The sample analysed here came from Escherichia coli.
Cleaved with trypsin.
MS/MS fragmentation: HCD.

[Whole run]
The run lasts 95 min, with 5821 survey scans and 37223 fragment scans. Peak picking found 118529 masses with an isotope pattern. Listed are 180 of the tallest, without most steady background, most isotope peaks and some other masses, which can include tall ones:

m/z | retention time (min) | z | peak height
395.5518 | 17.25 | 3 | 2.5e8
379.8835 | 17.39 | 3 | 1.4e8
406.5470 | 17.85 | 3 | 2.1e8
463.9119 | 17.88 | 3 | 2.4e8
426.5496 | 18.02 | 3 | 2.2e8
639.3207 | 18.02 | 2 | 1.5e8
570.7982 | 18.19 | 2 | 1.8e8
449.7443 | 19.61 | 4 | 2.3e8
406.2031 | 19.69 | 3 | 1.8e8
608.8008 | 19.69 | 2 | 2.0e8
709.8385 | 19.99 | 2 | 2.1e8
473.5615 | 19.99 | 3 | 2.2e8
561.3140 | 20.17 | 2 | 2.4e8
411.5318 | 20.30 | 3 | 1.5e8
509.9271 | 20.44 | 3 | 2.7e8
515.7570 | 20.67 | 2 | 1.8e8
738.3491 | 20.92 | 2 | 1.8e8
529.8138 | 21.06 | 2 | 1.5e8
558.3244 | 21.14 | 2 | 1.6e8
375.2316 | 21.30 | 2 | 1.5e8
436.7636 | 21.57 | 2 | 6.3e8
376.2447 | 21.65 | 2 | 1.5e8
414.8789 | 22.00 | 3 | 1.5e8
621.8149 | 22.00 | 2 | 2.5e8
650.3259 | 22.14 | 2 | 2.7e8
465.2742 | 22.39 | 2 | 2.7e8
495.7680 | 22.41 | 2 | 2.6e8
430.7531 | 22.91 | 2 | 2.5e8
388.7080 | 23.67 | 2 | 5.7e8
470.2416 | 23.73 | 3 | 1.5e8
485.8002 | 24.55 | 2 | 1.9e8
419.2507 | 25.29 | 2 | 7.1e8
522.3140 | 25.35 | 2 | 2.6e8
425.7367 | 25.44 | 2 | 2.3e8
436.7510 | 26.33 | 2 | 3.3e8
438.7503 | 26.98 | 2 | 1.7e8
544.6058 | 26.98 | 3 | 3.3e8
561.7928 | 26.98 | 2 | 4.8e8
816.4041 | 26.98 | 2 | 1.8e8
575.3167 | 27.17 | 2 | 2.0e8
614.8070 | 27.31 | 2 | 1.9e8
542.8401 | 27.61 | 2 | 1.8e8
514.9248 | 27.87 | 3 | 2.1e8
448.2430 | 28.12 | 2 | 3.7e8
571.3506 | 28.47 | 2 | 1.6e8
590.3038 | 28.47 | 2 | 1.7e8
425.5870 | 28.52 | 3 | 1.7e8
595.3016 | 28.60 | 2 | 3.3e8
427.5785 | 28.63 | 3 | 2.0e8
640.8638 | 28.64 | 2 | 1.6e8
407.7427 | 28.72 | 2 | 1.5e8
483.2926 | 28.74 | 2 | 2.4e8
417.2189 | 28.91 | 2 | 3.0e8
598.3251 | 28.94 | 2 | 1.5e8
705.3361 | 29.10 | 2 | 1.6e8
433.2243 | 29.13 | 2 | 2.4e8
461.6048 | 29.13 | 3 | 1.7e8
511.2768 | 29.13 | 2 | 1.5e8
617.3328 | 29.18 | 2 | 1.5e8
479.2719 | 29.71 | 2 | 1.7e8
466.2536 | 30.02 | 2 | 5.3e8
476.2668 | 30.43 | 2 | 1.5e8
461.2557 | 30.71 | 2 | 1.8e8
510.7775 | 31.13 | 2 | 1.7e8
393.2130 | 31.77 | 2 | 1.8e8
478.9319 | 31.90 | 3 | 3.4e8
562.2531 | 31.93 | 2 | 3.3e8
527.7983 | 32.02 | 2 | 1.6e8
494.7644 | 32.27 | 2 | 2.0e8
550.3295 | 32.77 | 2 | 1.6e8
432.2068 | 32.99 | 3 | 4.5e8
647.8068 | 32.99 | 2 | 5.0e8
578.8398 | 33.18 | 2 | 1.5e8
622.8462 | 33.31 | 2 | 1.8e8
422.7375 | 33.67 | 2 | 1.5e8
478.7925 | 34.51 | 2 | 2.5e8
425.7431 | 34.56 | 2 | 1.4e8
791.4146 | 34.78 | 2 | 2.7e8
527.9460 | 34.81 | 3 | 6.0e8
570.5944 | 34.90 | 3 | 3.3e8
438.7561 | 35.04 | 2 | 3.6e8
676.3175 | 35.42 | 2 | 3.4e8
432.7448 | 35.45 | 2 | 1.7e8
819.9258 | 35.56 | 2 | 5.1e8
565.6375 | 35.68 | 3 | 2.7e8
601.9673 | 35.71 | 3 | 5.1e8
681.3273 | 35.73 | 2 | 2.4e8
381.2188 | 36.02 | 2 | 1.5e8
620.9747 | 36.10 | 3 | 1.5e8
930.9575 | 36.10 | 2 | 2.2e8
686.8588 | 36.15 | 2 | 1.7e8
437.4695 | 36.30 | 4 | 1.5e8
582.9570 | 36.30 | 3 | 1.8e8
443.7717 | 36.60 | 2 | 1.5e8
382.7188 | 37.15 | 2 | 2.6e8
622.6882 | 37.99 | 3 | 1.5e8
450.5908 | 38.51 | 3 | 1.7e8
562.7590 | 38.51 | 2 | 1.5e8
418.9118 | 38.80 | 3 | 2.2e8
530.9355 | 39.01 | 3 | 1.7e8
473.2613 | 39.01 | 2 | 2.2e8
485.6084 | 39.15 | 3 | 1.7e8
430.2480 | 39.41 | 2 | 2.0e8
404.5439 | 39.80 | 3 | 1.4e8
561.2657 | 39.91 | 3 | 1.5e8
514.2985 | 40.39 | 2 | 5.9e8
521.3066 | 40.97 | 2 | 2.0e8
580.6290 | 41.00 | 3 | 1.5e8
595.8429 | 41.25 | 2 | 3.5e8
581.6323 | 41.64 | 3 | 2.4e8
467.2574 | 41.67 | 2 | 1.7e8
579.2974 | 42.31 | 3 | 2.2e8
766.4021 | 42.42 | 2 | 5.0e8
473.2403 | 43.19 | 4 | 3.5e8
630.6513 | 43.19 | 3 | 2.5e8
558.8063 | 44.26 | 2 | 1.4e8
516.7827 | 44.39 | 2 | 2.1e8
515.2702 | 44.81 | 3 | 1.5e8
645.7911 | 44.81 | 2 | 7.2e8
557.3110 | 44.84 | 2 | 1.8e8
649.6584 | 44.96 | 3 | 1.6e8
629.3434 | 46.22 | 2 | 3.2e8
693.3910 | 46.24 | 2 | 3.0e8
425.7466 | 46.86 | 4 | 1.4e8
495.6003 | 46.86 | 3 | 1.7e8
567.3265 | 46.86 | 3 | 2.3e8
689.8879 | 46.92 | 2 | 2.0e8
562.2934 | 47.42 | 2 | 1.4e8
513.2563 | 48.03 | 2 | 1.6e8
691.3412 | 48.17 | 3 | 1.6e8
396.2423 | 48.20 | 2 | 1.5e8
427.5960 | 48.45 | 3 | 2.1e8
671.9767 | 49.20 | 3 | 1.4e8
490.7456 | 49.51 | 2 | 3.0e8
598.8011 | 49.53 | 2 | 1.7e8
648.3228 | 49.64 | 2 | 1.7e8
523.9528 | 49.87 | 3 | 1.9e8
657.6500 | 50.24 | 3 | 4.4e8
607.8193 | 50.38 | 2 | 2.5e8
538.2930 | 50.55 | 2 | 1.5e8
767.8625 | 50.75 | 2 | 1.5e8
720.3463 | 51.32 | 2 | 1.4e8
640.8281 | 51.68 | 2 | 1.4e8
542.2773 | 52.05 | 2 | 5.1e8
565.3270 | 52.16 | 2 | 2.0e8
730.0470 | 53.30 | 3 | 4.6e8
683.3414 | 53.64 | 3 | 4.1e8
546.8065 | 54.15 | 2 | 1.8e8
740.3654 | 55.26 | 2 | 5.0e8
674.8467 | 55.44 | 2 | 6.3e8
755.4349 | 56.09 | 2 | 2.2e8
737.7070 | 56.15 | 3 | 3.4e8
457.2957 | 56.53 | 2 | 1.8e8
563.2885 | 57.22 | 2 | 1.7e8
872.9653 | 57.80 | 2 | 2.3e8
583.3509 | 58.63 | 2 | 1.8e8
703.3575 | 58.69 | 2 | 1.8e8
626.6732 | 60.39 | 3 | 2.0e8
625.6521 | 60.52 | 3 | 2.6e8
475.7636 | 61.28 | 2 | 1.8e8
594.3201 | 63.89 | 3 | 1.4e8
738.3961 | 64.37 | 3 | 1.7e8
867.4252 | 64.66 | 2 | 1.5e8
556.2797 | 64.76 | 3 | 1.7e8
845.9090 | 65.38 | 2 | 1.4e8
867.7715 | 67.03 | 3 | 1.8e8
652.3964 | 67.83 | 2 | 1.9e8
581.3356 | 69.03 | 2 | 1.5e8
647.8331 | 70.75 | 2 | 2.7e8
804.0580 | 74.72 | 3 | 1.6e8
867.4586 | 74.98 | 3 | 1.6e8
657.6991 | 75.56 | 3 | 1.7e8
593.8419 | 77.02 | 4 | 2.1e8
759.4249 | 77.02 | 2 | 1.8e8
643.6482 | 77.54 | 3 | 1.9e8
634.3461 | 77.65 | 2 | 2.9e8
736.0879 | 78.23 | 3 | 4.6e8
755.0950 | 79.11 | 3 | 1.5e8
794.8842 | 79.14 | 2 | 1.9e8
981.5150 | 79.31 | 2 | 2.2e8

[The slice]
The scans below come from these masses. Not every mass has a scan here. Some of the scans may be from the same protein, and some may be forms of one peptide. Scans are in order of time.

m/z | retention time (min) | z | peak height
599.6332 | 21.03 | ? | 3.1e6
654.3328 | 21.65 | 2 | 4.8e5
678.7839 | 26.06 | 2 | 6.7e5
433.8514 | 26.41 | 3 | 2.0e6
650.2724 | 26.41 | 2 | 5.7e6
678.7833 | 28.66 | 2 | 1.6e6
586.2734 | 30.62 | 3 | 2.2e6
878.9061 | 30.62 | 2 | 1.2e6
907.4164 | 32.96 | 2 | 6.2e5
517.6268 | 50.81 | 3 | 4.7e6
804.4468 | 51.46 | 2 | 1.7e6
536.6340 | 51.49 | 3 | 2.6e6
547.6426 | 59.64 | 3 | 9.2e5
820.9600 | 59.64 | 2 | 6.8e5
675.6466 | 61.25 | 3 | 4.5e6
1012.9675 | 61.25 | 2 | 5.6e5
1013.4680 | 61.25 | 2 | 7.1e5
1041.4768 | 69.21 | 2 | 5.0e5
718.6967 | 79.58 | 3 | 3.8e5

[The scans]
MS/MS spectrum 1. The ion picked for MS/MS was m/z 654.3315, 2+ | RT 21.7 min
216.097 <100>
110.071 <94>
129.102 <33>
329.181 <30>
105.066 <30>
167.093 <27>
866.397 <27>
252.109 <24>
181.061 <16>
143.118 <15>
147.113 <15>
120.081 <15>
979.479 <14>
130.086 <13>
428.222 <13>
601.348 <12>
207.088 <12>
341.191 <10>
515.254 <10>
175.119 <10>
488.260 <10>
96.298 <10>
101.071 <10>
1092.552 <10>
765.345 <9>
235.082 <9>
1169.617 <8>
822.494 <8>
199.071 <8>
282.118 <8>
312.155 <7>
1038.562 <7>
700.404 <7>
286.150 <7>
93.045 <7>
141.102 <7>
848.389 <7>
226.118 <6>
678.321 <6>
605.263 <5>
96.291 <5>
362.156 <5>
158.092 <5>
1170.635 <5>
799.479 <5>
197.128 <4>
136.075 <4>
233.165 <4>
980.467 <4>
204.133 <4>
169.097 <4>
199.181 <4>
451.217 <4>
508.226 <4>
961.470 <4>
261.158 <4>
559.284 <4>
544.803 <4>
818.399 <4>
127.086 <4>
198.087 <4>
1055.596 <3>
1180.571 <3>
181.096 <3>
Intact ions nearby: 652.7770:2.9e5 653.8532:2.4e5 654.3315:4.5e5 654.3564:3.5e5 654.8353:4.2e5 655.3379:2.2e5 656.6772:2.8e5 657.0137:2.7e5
Candidates:
- SQLITSYSH(cam)SK | 0.70
- something unlisted | 0.30
Protein: Vitamin B12 transporter BtuB (btuB, Q8X714), if the peptide is right
Assignments: y1 +K at 147.113, y3 +H(cam)S at 428.222, y4 +S at 515.254, y5 +Y at 678.321, y6 +S at 765.345, y7 +T at 866.397, y8 +I at 979.479, y9 +L at 1092.552, b2 +SQ at 216.097, b3 +L at 329.181, y1-18 at 129.102, y1-17 at 130.086, y7-18 at 848.389, y8-18 at 961.470, b2-18 at 198.087, b2-17 at 199.071, b3-17 at 312.155, int. SH(cam) at 282.118, immonium Q at 101.071, immonium H at 110.071, immonium Y at 136.075

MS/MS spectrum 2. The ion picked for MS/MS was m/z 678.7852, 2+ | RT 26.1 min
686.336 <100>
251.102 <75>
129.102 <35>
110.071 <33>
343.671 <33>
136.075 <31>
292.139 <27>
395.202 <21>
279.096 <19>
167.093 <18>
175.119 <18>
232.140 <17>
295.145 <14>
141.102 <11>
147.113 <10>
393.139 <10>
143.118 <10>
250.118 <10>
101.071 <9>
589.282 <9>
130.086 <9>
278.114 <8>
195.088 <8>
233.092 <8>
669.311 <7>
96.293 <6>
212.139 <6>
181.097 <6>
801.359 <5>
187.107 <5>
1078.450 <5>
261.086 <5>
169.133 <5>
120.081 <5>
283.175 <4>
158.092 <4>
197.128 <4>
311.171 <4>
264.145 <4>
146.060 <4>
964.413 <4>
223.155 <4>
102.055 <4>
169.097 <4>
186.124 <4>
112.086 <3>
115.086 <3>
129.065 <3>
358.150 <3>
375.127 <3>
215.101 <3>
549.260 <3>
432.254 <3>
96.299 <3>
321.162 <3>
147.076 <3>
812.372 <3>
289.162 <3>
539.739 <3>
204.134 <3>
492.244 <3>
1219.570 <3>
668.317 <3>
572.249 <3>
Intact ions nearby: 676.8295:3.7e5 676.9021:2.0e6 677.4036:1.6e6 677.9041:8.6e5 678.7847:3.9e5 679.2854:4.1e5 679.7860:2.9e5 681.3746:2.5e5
Candidates:
- DYNYDPH(cam)YGR | 0.90
Protein: Vitamin B12 transporter BtuB (btuB, Q8X714)
Assignments: y1 +R at 175.119, y2 +G at 232.140, y3 +Y at 395.202, y4 +H(cam) at 589.282, y5 +P at 686.336, y5^2 at 343.671, y6 +D at 801.359, y8^2 +NY at 539.739, b2 +DY at 279.096, b3 +N at 393.139, y1-17 at 158.092, y5-17 at 669.311, b2-18 at 261.086, b3-18 at 375.127, a2 at 251.102, int. YN-28 at 250.118, int. PH(cam)-28 at 264.145, int. YN at 278.114, int. PH(cam) at 292.139, int. H(cam)Y at 358.150, immonium H at 110.071, immonium R-17 at 112.086, immonium Y at 136.075

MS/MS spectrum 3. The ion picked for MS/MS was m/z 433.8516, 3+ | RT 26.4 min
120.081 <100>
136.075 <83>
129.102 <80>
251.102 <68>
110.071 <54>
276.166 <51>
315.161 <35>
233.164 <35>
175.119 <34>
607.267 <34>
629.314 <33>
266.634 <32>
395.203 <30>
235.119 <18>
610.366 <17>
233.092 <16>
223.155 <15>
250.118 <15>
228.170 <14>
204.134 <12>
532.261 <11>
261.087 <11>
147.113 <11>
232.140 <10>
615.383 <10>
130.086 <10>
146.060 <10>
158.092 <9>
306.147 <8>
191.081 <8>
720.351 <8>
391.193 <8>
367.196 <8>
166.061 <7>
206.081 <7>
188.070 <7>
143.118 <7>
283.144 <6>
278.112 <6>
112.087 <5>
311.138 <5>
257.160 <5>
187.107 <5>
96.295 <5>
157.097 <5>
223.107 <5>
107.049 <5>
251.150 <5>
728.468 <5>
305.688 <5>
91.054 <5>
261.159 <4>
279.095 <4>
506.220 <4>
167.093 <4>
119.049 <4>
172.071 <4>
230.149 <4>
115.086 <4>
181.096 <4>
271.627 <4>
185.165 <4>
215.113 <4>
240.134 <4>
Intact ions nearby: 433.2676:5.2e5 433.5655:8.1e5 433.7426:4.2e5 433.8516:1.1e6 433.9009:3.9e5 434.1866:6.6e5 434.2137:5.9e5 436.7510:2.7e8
Compared with scan 2, this peptide measures about 57.02 Da lighter. Shared peaks include scan 2's b2, y1, y2 and y3. Moved by the same mass, divided by the ion's charge: that scan's y4 to 532.261, y5 to 629.314, y5^2 to 315.161.
Candidates:
- DYNYDPHYGR | 0.99
Protein: Vitamin B12 transporter BtuB (btuB, Q8X714)
Assignments: y1 +R at 175.119, y2 +G at 232.140, y3 +Y at 395.203, y4 +H at 532.261, y4^2 at 266.634, y5 +P at 629.314, y5^2 at 315.161, b2 +DY at 279.095, y1-17 at 158.092, y2-17 at 215.113, b2-18 at 261.087, a2 at 251.102, immonium H at 110.071, immonium R-17 at 112.087, immonium Y at 136.075
Further peaks fit a co-eluting peptide: FLTDDTR, charge 2, m/z 434.21; its peaks: b2 at 261.159, y2 at 276.166, y3 at 391.193, y4 at 506.220, y5 at 607.267, y6 at 720.351

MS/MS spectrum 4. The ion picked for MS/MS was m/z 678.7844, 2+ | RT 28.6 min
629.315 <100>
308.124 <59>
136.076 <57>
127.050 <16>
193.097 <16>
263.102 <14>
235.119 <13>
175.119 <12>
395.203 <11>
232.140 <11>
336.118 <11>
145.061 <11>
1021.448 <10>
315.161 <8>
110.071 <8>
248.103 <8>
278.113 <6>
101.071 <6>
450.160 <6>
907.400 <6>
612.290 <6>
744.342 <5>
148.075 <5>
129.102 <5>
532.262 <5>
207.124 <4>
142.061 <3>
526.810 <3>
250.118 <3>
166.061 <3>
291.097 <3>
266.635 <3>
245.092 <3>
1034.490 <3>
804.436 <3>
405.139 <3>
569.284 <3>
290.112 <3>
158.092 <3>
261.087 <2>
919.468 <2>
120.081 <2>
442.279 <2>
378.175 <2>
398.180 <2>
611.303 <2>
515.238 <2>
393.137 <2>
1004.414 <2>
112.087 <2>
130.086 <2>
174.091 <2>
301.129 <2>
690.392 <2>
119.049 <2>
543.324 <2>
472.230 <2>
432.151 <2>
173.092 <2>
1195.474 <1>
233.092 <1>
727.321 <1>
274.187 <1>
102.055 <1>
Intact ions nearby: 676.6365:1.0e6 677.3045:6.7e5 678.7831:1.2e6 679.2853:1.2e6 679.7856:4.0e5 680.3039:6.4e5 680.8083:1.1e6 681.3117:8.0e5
The same precursor as scan 2, but 3 min later. A modification may sit on another residue here, which would move the fragments between the two sites. Shared peaks include scan 2's y1, y2 and y3.
Candidates:
- (cam)-DYNYDPHYGR | 0.70
- something unlisted | 0.30
Protein: Vitamin B12 transporter BtuB (btuB, Q8X714), if the peptide is right
Assignments: y1 +R at 175.119, y2 +G at 232.140, y3 +Y at 395.203, y4 +H at 532.262, y5 +P at 629.315, y5^2 at 315.161, y6 +D at 744.342, y7 +Y at 907.400, y8 +N at 1021.448, b2 +(cam)-DY at 336.118, b3 +N at 450.160, y1-17 at 158.092, y3-17 at 378.175, y4-17 at 515.238, y5-17 at 612.290, y6-17 at 727.321, y8-17 at 1004.414, b3-18 at 432.151, a1 at 145.061, a2 at 308.124, int. PH-28 at 207.124, int. PH at 235.119, int. YN-28 at 250.118, int. YN at 278.113, int. HY at 301.129, int. NYD at 393.137, int. PHY at 398.180, immonium H at 110.071, immonium R-17 at 112.087, immonium Y at 136.076

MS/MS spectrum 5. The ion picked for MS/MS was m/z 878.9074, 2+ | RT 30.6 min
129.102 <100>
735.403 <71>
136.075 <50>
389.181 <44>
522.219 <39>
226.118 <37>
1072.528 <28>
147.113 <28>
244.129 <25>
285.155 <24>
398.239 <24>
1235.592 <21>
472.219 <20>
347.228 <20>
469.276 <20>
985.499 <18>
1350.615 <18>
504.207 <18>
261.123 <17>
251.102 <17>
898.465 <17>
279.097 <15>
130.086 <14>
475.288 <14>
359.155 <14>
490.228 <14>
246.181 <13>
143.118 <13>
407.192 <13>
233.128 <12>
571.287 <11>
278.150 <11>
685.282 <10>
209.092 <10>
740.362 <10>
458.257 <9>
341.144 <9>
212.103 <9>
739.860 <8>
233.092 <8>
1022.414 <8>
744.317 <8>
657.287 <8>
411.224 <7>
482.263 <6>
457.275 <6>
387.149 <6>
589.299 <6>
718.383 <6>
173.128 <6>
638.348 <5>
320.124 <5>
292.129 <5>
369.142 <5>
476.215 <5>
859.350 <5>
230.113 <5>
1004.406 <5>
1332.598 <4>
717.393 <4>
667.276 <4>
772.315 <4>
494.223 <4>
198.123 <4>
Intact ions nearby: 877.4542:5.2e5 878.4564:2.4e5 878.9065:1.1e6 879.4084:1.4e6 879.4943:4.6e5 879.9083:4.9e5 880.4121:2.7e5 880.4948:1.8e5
Candidates:
- YDKDYSSYPYQTVK | 0.99
Protein: Vitamin B12 transporter BtuB (btuB, Q8X714)
Assignments: y1 +K at 147.113, y2 +V at 246.181, y3 +T at 347.228, y4 +Q at 475.288, y5 +Y at 638.348, y6 +P at 735.403, y7 +Y at 898.465, y8 +S at 985.499, y9 +S at 1072.528, y10 +Y at 1235.592, y11 +D at 1350.615, y12^2 +K at 739.860, b2 +YD at 279.097, b3 +K at 407.192, b4 +D at 522.219, b5 +Y at 685.282, b6 +S at 772.315, b7 +S at 859.350, b8 +Y at 1022.414, y1-18 at 129.102, y1-17 at 130.086, y4-18 at 457.275, y4-17 at 458.257, y6-18 at 717.393, y6-17 at 718.383, y11-18 at 1332.598, b3-18 at 389.181, b4-18 at 504.207, b5-18 at 667.276, b8-18 at 1004.406, a2 at 251.102, a4 at 494.223, a5 at 657.287, a6 at 744.317, int. QT-18 at 212.103, int. QT at 230.113, int. YP-28 at 233.128, int. DK at 244.129, int. YP at 261.123, int. YQ at 292.129, int. DKD at 359.155, int. PYQT at 490.228, int. PYQTV at 589.299, immonium Y at 136.075, y12^2 13C at 740.362

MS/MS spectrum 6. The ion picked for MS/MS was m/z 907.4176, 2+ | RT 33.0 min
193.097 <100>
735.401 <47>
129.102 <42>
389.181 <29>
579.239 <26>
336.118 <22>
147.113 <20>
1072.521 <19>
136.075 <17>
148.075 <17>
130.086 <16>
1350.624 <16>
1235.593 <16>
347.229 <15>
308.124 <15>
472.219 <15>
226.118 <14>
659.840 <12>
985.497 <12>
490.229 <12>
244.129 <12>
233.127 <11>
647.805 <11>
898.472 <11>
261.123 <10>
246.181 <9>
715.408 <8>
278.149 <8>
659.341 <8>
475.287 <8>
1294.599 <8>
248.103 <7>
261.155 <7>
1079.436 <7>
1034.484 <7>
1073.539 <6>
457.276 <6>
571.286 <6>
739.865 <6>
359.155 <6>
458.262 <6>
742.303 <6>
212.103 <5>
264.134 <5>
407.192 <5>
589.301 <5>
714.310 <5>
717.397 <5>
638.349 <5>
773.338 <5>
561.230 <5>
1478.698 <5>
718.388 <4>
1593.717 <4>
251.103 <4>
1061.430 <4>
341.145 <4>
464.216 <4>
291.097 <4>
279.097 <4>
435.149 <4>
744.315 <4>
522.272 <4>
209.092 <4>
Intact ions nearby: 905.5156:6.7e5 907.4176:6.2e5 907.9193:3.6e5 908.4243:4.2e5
Compared with scan 5, this peptide measures about 57.02 Da heavier. Shared peaks include that scan's y5, y6, y7, y8, y9, y10, y11 and y12^2. Shifted by that mass: scan 5's b2 to 336.118, b3 to 464.216, b4 to 579.239, b5 to 742.303, b8 to 1079.436.
Candidates:
- (cam)-YDKDYSSYPYQTVK | 0.70
- something unlisted | 0.30
Protein: Vitamin B12 transporter BtuB (btuB, Q8X714), if the peptide is right
Assignments: y1 +K at 147.113, y2 +V at 246.181, y3 +T at 347.229, y4 +Q at 475.287, y5 +Y at 638.349, y6 +P at 735.401, y7 +Y at 898.472, y8 +S at 985.497, y9 +S at 1072.521, y10 +Y at 1235.593, y11 +D at 1350.624, y12 +K at 1478.698, y12^2 at 739.865, b2 +(cam)-YD at 336.118, b3 +K at 464.216, b4 +D at 579.239, b5 +Y at 742.303, b8 +SSY at 1079.436, y1-18 at 129.102, y1-17 at 130.086, y4-18 at 457.276, y4-17 at 458.262, y6-18 at 717.397, b4-18 at 561.230, b8-18 at 1061.430, a1 at 193.097, a2 at 308.124, a5 at 714.310, int. YP-28 at 233.127, int. DK at 244.129, int. YS at 251.103, int. YP at 261.123, int. DY at 279.097, int. DKD at 359.155, int. PYQ at 389.181, int. KDY at 407.192, int. PYQT at 490.229, int. PYQTV at 589.301, immonium Y at 136.075

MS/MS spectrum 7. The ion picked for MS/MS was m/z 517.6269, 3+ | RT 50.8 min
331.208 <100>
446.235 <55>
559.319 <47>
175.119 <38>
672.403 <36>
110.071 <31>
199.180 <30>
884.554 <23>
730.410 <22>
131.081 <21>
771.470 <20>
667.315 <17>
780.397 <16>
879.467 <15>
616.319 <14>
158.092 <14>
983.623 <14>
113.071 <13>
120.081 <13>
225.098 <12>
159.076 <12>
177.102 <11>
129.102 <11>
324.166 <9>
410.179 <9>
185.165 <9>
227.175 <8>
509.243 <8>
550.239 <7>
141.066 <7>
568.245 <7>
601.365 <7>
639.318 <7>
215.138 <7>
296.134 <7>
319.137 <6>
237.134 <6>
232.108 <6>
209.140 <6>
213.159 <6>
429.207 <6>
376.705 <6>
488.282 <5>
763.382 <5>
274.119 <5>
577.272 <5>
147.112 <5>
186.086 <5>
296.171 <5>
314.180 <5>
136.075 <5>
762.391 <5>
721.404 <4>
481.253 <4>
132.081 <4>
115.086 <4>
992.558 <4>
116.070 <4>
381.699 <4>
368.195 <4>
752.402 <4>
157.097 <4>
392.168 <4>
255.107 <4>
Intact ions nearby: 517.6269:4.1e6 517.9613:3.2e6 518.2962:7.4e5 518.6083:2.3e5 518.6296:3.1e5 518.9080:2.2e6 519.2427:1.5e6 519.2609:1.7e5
Candidates:
- GTNASHVLVLIDGVR | 0.99
Protein: Vitamin B12 transporter BtuB (btuB, Q8X714)
Assignments: y1 +R at 175.119, y3 +GV at 331.208, y4 +D at 446.235, y5 +I at 559.319, y6 +L at 672.403, y7 +V at 771.470, y8 +L at 884.554, y9 +V at 983.623, b2 +GT at 159.076, b6 at 568.245, b7 +V at 667.315, b8 +L at 780.397, b9 +V at 879.467, b10 +L at 992.558, y1-17 at 158.092, y3-17 at 314.180, y4-17 at 429.207, b2-18 at 141.066, b3-18 at 255.107, b6-18 at 550.239, b8-18 at 762.391, b8-18^2 at 381.699, a2 at 131.081, a7 at 639.318, a8 at 752.402, int. GV-28 at 129.102, int. GV at 157.097, int. VL-28 at 185.165, int. NA at 186.086, int. LI-28 at 199.180, int. HV-28 at 209.140, int. VL at 213.159, int. SH at 225.098, int. LI at 227.175, int. HV at 237.134, int. ASH at 296.134, int. SHV at 324.166, int. NASH at 410.179, immonium H at 110.071

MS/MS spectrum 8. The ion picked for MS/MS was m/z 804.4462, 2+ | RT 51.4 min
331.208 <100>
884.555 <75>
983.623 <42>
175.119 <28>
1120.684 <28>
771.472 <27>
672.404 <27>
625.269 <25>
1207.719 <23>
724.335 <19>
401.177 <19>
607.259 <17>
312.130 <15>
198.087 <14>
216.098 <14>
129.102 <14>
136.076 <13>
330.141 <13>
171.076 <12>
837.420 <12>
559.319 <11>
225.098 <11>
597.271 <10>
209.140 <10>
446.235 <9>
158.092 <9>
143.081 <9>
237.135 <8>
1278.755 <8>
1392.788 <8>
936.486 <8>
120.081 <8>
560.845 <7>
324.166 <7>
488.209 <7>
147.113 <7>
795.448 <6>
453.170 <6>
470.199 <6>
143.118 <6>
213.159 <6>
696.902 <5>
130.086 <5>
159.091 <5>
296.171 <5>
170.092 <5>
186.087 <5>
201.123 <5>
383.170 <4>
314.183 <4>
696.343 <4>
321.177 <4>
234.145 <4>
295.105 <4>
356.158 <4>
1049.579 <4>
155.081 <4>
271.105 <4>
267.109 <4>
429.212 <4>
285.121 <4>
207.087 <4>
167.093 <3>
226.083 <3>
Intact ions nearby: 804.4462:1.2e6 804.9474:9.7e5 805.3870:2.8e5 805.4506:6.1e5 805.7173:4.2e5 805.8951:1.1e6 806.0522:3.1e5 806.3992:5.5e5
Against scan 7, this peptide measures about 57.02 Da heavier. Shared peaks include that scan's y1, y3, y4, y5, y6, y7, y8 and y9. Shifted by that mass: scan 7's b2 to 216.098, b6 to 625.269, b7 to 724.335, b8 to 837.420, b9 to 936.486.
Candidates:
- (cam)-GTNASHVLVLIDGVR | 0.70
- something unlisted | 0.30
Protein: Vitamin B12 transporter BtuB (btuB, Q8X714), if the peptide is right
Assignments: y1 +R at 175.119, y3 +GV at 331.208, y4 +D at 446.235, y5 +I at 559.319, y6 +L at 672.404, y7 +V at 771.472, y8 +L at 884.555, y9 +V at 983.623, y10 +H at 1120.684, y10^2 at 560.845, y11 +S at 1207.719, y12 +A at 1278.755, y13 +N at 1392.788, y13^2 at 696.902, b2 +(cam)-GT at 216.098, b3 +N at 330.141, b4 +A at 401.177, b5 +S at 488.209, b6 +H at 625.269, b7 +V at 724.335, b8 +L at 837.420, b9 +V at 936.486, b10 +L at 1049.579, y1-17 at 158.092, y3-17 at 314.183, y4-17 at 429.212, b2-18 at 198.087, b3-18 at 312.130, b4-18 at 383.170, b5-18 at 470.199, b6-18 at 607.259, a6 at 597.271, a7 at 696.343, parent-18^2 at 795.448, int. NA at 186.087, int. SH-18 at 207.087, int. HV-28 at 209.140, int. VL at 213.159, int. SH at 225.098, int. HV at 237.135, int. SHV at 324.166

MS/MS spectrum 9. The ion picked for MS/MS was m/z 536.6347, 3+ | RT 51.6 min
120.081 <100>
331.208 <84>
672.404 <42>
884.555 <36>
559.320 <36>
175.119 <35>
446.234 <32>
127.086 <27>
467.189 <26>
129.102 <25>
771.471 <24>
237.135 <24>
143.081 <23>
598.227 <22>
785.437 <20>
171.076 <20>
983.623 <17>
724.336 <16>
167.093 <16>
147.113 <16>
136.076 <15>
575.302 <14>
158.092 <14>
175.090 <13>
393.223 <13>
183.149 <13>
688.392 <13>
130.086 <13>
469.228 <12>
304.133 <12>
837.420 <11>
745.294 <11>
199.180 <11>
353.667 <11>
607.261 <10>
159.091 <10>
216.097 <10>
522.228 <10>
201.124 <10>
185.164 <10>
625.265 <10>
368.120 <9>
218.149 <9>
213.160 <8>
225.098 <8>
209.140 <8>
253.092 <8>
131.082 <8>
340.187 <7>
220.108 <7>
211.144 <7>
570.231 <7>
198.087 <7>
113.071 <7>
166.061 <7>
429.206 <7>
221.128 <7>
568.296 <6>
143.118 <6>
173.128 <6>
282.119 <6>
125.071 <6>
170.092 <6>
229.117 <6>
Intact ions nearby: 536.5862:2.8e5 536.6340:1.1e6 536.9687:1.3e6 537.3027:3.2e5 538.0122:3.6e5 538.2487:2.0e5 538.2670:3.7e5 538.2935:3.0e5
Compared with scan 7, the neutral mass is about 57.02 Da heavier. The peaks in common include scan 7's y1, y3, y4, y5, y6, y7, y8 and y9. Moved by the same mass: scan 7's b2 to 216.097, b6 to 625.265, b7 to 724.336, b8 to 837.420.
Candidates:
- (cam)-GTNASHVLVLIDGVR | 0.75
- something unlisted | 0.25
Protein: Vitamin B12 transporter BtuB (btuB, Q8X714), if the peptide is right
Assignments: y1 +R at 175.119, y3 +GV at 331.208, y4 +D at 446.234, y5 +I at 559.320, y6 +L at 672.404, y7 +V at 771.471, y8 +L at 884.555, y9 +V at 983.623, b2 +(cam)-GT at 216.097, b6 at 625.265, b7 +V at 724.336, b8 +L at 837.420, y1-17 at 158.092, y4-17 at 429.206, y13-17^2 at 688.392, b2-18 at 198.087, b6-18 at 607.261, b6-18^2 at 304.133, b7-18^2 at 353.667, int. VL-28 at 185.164, int. ID-28 at 201.124, int. HV-28 at 209.140, int. VL at 213.160, int. SH at 225.098, int. ID at 229.117, int. HV at 237.135

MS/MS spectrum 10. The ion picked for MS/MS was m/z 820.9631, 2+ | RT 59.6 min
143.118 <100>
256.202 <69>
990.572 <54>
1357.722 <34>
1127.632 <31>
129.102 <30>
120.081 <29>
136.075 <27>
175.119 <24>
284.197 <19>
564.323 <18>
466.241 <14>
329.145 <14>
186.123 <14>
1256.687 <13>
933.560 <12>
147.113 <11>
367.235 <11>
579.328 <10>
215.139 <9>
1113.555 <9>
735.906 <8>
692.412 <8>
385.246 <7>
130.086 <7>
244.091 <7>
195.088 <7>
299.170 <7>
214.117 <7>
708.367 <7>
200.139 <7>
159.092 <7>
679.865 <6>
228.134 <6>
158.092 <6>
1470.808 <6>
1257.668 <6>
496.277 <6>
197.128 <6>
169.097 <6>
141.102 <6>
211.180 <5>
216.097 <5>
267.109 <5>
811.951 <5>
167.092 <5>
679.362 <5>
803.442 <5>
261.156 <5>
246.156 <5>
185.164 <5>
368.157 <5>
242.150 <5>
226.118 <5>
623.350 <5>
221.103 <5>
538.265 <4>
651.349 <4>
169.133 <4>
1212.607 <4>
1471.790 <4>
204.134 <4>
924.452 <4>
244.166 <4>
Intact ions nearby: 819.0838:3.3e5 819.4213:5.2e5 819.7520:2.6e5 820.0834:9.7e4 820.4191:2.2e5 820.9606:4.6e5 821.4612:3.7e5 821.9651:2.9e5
Candidates:
- (cam)-LLTEHGIQLLGYAR | 0.85
- something unlisted | 0.15
Protein: Probable HTH-type transcriptional regulator LrhA (lrhA, Q8VWE6)
Assignments: y1 +R at 175.119, y2 +A at 246.156, y4 +GY at 466.241, y5 +L at 579.328, y6 +L at 692.412, y8 +IQ at 933.560, y9 +G at 990.572, y10 +H at 1127.632, y10^2 at 564.323, y11 +E at 1256.687, y12 +T at 1357.722, y12^2 at 679.362, y13 +L at 1470.808, y13^2 at 735.906, b2 +(cam)-LL at 284.197, b3 +T at 385.246, b5 +EH at 651.349, b6 +G at 708.367, y1-17 at 158.092, b3-18 at 367.235, b4-18 at 496.277, b7-18 at 803.442, a1 at 143.118, a2 at 256.202, a5 at 623.350, parent-18^2 at 811.951, int. HG-28 at 167.092, int. HG at 195.088, int. LT-18 at 197.128, int. LT at 215.139, int. IQ at 242.150, int. EH at 267.109, int. GIQ at 299.170, int. TEH at 368.157, immonium Y at 136.075, y12^2 13C at 679.865

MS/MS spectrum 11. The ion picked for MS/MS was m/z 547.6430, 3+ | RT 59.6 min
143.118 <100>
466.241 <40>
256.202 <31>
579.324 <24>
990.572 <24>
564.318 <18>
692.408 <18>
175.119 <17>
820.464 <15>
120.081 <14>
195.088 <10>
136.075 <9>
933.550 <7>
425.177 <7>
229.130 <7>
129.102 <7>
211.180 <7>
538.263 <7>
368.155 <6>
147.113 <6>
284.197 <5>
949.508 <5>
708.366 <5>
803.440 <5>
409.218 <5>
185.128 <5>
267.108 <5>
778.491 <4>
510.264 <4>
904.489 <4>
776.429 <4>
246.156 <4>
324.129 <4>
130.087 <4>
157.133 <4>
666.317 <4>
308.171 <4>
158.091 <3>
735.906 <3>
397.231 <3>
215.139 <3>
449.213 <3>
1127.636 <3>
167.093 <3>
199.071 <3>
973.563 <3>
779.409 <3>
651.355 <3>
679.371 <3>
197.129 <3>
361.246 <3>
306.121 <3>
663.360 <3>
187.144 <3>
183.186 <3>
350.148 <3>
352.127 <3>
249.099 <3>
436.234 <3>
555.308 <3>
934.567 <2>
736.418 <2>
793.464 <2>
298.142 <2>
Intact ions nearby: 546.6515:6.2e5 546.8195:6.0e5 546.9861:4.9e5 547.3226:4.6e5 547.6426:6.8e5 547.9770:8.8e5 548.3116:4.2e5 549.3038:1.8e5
The same neutral mass as scan 10, at another charge and at about the same time. Shared peaks include scan 10's y5, y6, y8, y9, y10, y10^2, y12^2 and y13^2.
Candidates:
- (cam)-LLTEHGIQLLGYAR | 0.90
Protein: Probable HTH-type transcriptional regulator LrhA (lrhA, Q8VWE6)
Assignments: y1 +R at 175.119, y2 +A at 246.156, y3 +Y at 409.218, y4 +G at 466.241, y5 +L at 579.324, y6 +L at 692.408, y7 +Q at 820.464, y8 +I at 933.550, y9 +G at 990.572, y10 +H at 1127.636, y10^2 at 564.318, y12^2 +TE at 679.371, y13^2 +L at 735.906, b2 +(cam)-LL at 284.197, b6 at 708.366, b8 +IQ at 949.508, y1-17 at 158.091, y2-17 at 229.130, y4-17 at 449.213, b7-18 at 803.440, a1 at 143.118, a2 at 256.202, int. HG-28 at 167.093, int. LT-28 at 187.144, int. HG at 195.088, int. LT-18 at 197.129, int. LT at 215.139, int. EH-18 at 249.099, int. EH at 267.108, int. EHG-18 at 306.121, int. HGI at 308.171, int. EHG at 324.129, int. TEH-18 at 350.148, int. TEH at 368.155, int. TEHG at 425.177, immonium Y at 136.075

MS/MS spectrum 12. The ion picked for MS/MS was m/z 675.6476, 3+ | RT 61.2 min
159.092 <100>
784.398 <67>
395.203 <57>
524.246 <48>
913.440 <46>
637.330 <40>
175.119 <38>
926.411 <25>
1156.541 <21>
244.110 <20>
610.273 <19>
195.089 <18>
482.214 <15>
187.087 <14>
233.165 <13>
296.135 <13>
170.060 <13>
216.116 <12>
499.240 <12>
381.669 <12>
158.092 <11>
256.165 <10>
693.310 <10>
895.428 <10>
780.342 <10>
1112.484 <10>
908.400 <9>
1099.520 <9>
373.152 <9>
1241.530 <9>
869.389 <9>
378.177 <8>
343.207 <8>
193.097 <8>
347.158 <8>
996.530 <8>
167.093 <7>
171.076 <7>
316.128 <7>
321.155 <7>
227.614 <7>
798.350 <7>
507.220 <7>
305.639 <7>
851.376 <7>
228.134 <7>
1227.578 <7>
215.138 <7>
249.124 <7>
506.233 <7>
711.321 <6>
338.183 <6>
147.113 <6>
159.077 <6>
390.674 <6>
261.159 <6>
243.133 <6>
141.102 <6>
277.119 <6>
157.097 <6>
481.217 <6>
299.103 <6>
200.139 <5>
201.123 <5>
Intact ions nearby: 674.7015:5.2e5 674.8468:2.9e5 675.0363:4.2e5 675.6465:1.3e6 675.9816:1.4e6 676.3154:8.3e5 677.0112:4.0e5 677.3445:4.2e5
Candidates:
- HGTWQTSAGWEFIEGYR | 0.99
Protein: Vitamin B12 transporter BtuB (btuB, Q8X714)
Assignments: y1 +R at 175.119, y2 +Y at 338.183, y3 +G at 395.203, y4 +E at 524.246, y5 +I at 637.330, y6 +F at 784.398, y7 +E at 913.440, y8 +W at 1099.520, y9 +G at 1156.541, y10 +A at 1227.578, b2 +HG at 195.089, b3 +T at 296.135, b4 +W at 482.214, b5 +Q at 610.273, b5^2 at 305.639, b6 +T at 711.321, b7 +S at 798.350, b8 +A at 869.389, b9 +G at 926.411, b10 +W at 1112.484, b11 +E at 1241.530, y1-17 at 158.092, y2-17 at 321.155, y3-17 at 378.177, y4-18 at 506.233, y4-17 at 507.220, y7-18 at 895.428, b6-18 at 693.310, b6-18^2 at 347.158, b7-18 at 780.342, b7-18^2 at 390.674, b8-18 at 851.376, b9-18 at 908.400, a2 at 167.093, int. GT at 159.077, int. IE-28 at 215.138, int. FI-28 at 233.165, int. IE at 243.133, int. GW at 244.110, int. EF-28 at 249.124, int. FI at 261.159, int. EF at 277.119, int. WE at 316.128, int. GWE at 373.152, immonium W at 159.092

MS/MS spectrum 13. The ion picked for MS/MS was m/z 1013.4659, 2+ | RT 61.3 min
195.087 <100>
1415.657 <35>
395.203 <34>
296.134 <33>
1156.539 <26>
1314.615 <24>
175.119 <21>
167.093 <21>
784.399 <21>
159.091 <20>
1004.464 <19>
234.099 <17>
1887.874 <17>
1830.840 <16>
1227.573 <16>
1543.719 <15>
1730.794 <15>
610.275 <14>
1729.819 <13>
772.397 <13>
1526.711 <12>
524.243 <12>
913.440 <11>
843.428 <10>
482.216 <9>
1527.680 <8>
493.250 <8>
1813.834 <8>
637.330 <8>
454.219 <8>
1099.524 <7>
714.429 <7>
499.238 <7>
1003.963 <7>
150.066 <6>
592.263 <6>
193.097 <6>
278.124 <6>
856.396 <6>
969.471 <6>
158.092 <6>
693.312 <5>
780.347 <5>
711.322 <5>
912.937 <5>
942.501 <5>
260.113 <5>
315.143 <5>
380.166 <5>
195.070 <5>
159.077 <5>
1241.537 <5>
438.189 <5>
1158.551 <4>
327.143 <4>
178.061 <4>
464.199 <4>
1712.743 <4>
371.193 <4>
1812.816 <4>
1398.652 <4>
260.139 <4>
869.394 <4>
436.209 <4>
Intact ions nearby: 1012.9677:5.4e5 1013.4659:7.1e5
Candidates:
- HGTWQTSAGWEFIEGYR with an M+1 precursor | 0.99
Protein: Vitamin B12 transporter BtuB (btuB, Q8X714)
Assignments: y1 +R at 175.119, y3 +GY at 395.203, y4 +E at 524.243, y5 +I at 637.330, y6 +F at 784.399, y7 +E at 913.440, y8 +W at 1099.524, y9 +G at 1156.539, y10 +A at 1227.573, y11 +S at 1314.615, y12 +T at 1415.657, y13 +Q at 1543.719, y14 +W at 1729.819, y15 +T at 1830.840, y16 +G at 1887.874, b2 +HG at 195.087, b3 +T at 296.134, b4 +W at 482.216, b5 +Q at 610.275, b6 +T at 711.322, b8 +SA at 869.394, b11 +GWE at 1241.537, y1-17 at 158.092, y12-17 at 1398.652, y13-17 at 1526.711, y14-17 at 1712.743, y14-18^2 at 856.396, y15-18 at 1812.816, y15-17 at 1813.834, b3-18 at 278.124, b4-18 at 464.199, b5-18 at 592.263, b6-18 at 693.312, b7-18 at 780.347, a2 at 167.093, a4 at 454.219, parent-18^2 at 1003.963, parent-17^2 at 1004.464, int. GT at 159.077, int. WQ at 315.143, immonium W at 159.091

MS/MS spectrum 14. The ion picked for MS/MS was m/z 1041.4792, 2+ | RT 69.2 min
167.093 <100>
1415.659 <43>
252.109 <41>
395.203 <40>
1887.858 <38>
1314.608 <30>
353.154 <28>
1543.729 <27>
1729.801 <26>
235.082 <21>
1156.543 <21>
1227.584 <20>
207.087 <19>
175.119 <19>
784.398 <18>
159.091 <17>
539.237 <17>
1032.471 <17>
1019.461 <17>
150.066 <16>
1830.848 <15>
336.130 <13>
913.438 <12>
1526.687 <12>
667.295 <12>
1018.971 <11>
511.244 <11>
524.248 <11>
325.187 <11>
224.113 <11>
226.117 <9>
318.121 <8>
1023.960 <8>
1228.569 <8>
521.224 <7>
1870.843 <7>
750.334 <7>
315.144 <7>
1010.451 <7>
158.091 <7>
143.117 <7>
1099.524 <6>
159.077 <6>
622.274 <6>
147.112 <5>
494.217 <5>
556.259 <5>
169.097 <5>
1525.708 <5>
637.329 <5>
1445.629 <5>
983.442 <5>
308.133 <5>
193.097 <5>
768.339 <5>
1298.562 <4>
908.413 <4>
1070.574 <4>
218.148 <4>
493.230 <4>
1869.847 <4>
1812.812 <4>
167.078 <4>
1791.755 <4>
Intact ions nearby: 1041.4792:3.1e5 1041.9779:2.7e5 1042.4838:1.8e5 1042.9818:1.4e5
Relative to scan 12, the neutral mass is about 57.02 Da heavier. Recurring here: that scan's y3, y4, y5, y6, y7, y8, y9 and y10. Moved by the same mass: scan 12's b2 to 252.109, b3 to 353.154, b4 to 539.237, b5 to 667.295, b6 to 768.339.
Candidates:
- (cam)-HGTWQTSAGWEFIEGYR | 0.75
- H(cam)GTWQTSAGWEFIEGYR | 0.15
Protein: Vitamin B12 transporter BtuB (btuB, Q8X714)
Assignments under the best match: y1 +R at 175.119, y3 +GY at 395.203, y4 +E at 524.248, y5 +I at 637.329, y6 +F at 784.398, y7 +E at 913.438, y8 +W at 1099.524, y9 +G at 1156.543, y10 +A at 1227.584, y11 +S at 1314.608, y12 +T at 1415.659, y13 +Q at 1543.729, y14 +W at 1729.801, y15 +T at 1830.848, y16 +G at 1887.858, b2 +(cam)-HG at 252.109, b3 +T at 353.154, b4 +W at 539.237, b5 +Q at 667.295, b6 +T at 768.339, b9 +SAG at 983.442, b11 +WE at 1298.562, b12 +F at 1445.629, y1-17 at 158.091, y13-18 at 1525.708, y13-17 at 1526.687, y15-18 at 1812.812, y16-18 at 1869.847, y16-17 at 1870.843, b4-18 at 521.224, b6-18 at 750.334, b8-18 at 908.413, a1 at 167.093, a2 at 224.113, a4 at 511.244, parent-18^2 at 1032.471, int. GT at 159.077, int. WQ at 315.144, immonium W at 159.091

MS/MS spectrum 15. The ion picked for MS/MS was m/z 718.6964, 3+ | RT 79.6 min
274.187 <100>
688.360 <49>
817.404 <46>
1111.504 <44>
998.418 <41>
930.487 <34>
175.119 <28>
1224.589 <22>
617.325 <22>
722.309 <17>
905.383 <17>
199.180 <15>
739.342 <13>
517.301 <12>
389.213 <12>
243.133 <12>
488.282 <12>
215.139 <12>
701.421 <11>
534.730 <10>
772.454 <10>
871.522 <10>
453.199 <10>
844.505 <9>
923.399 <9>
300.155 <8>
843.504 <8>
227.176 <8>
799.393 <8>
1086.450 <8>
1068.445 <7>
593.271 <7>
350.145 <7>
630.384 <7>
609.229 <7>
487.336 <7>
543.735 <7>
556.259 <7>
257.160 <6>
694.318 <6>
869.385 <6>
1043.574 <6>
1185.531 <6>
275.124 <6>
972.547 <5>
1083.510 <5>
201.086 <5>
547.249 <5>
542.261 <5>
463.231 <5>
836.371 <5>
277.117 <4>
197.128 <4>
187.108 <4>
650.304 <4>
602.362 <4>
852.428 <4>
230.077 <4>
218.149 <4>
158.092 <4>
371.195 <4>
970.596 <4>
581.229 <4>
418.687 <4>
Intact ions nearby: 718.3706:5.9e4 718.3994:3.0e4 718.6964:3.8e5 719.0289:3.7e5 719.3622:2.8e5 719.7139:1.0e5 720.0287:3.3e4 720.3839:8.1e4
Candidates:
- GSDPDHIFEILLEAEVDVR | 0.99
Protein: Probable transcriptional regulatory protein YeeN (yeeN, Q8X8V5)
Assignments: y1 +R at 175.119, y2 +V at 274.187, y3 +D at 389.213, y4 +V at 488.282, y5 +E at 617.325, y6 +A at 688.360, y7 +E at 817.404, y8 +L at 930.487, y9 +L at 1043.574, b6 at 609.229, b7 +I at 722.309, b8 +F at 869.385, b9 +E at 998.418, b10 +I at 1111.504, b10^2 at 556.259, b11 +L at 1224.589, y1-17 at 158.092, y2-17 at 257.160, y7-18 at 799.393, b10-18^2 at 547.249, a6 at 581.229, a7 at 694.318, a10 at 1083.510, int. IL-28 at 199.180, int. EA at 201.086, int. EI-28 at 215.139, int. IL at 227.176, int. EI at 243.133, int. FE at 277.117, int. AEV at 300.155, int. PDH at 350.145, int. PDHI at 463.231, int. PDHIFE at 739.342
Further peaks fit a co-eluting peptide: HHFEVDASYVVVAALGELAK, charge 3, m/z 719.05; its peaks: y2 at 218.149, b2 at 275.124, y5 at 517.301, y6 at 630.384, b5 at 650.304, y7 at 701.421, y8 at 772.454, b7 at 836.371, y9 at 871.522, b8 at 923.399, y10 at 970.596, b10 at 1185.531

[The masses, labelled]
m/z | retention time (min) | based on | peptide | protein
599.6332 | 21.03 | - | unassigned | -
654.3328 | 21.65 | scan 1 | SQLITSYSH(cam)SK (uncertain) | btuB, if the peptide is right
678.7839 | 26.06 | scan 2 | DYNYDPH(cam)YGR | btuB
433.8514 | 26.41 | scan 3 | DYNYDPHYGR | btuB
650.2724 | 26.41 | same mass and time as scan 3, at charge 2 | DYNYDPHYGR | btuB
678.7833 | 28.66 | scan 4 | (cam)-DYNYDPHYGR (uncertain) | btuB, if the peptide is right
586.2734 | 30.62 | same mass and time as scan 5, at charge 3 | YDKDYSSYPYQTVK | btuB
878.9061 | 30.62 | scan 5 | YDKDYSSYPYQTVK | btuB
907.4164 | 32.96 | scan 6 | (cam)-YDKDYSSYPYQTVK (uncertain) | btuB, if the peptide is right
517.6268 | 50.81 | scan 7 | GTNASHVLVLIDGVR | btuB
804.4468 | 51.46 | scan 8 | (cam)-GTNASHVLVLIDGVR (uncertain) | btuB, if the peptide is right
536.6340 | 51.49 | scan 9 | (cam)-GTNASHVLVLIDGVR (uncertain) | btuB, if the peptide is right
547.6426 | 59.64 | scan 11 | (cam)-LLTEHGIQLLGYAR | lrhA
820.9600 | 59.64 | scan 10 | (cam)-LLTEHGIQLLGYAR | lrhA
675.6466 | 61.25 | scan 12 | HGTWQTSAGWEFIEGYR | btuB
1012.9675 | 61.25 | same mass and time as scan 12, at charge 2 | HGTWQTSAGWEFIEGYR | btuB
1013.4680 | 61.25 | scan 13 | HGTWQTSAGWEFIEGYR with an M+1 precursor | btuB
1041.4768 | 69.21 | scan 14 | (cam)-HGTWQTSAGWEFIEGYR (site uncertain) | btuB
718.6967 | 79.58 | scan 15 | GSDPDHIFEILLEAEVDVR | yeeN

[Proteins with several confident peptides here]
- Scans 2, 3, 5, 7, 12, 13 and 14: 4 peptides of Vitamin B12 transporter BtuB (btuB, Q8X714). These scans cover residues 90-104, 294-303, 388-404 and 547-560 of its 614 residues. Scans 1, 4, 6, 8 and 9 may belong here too.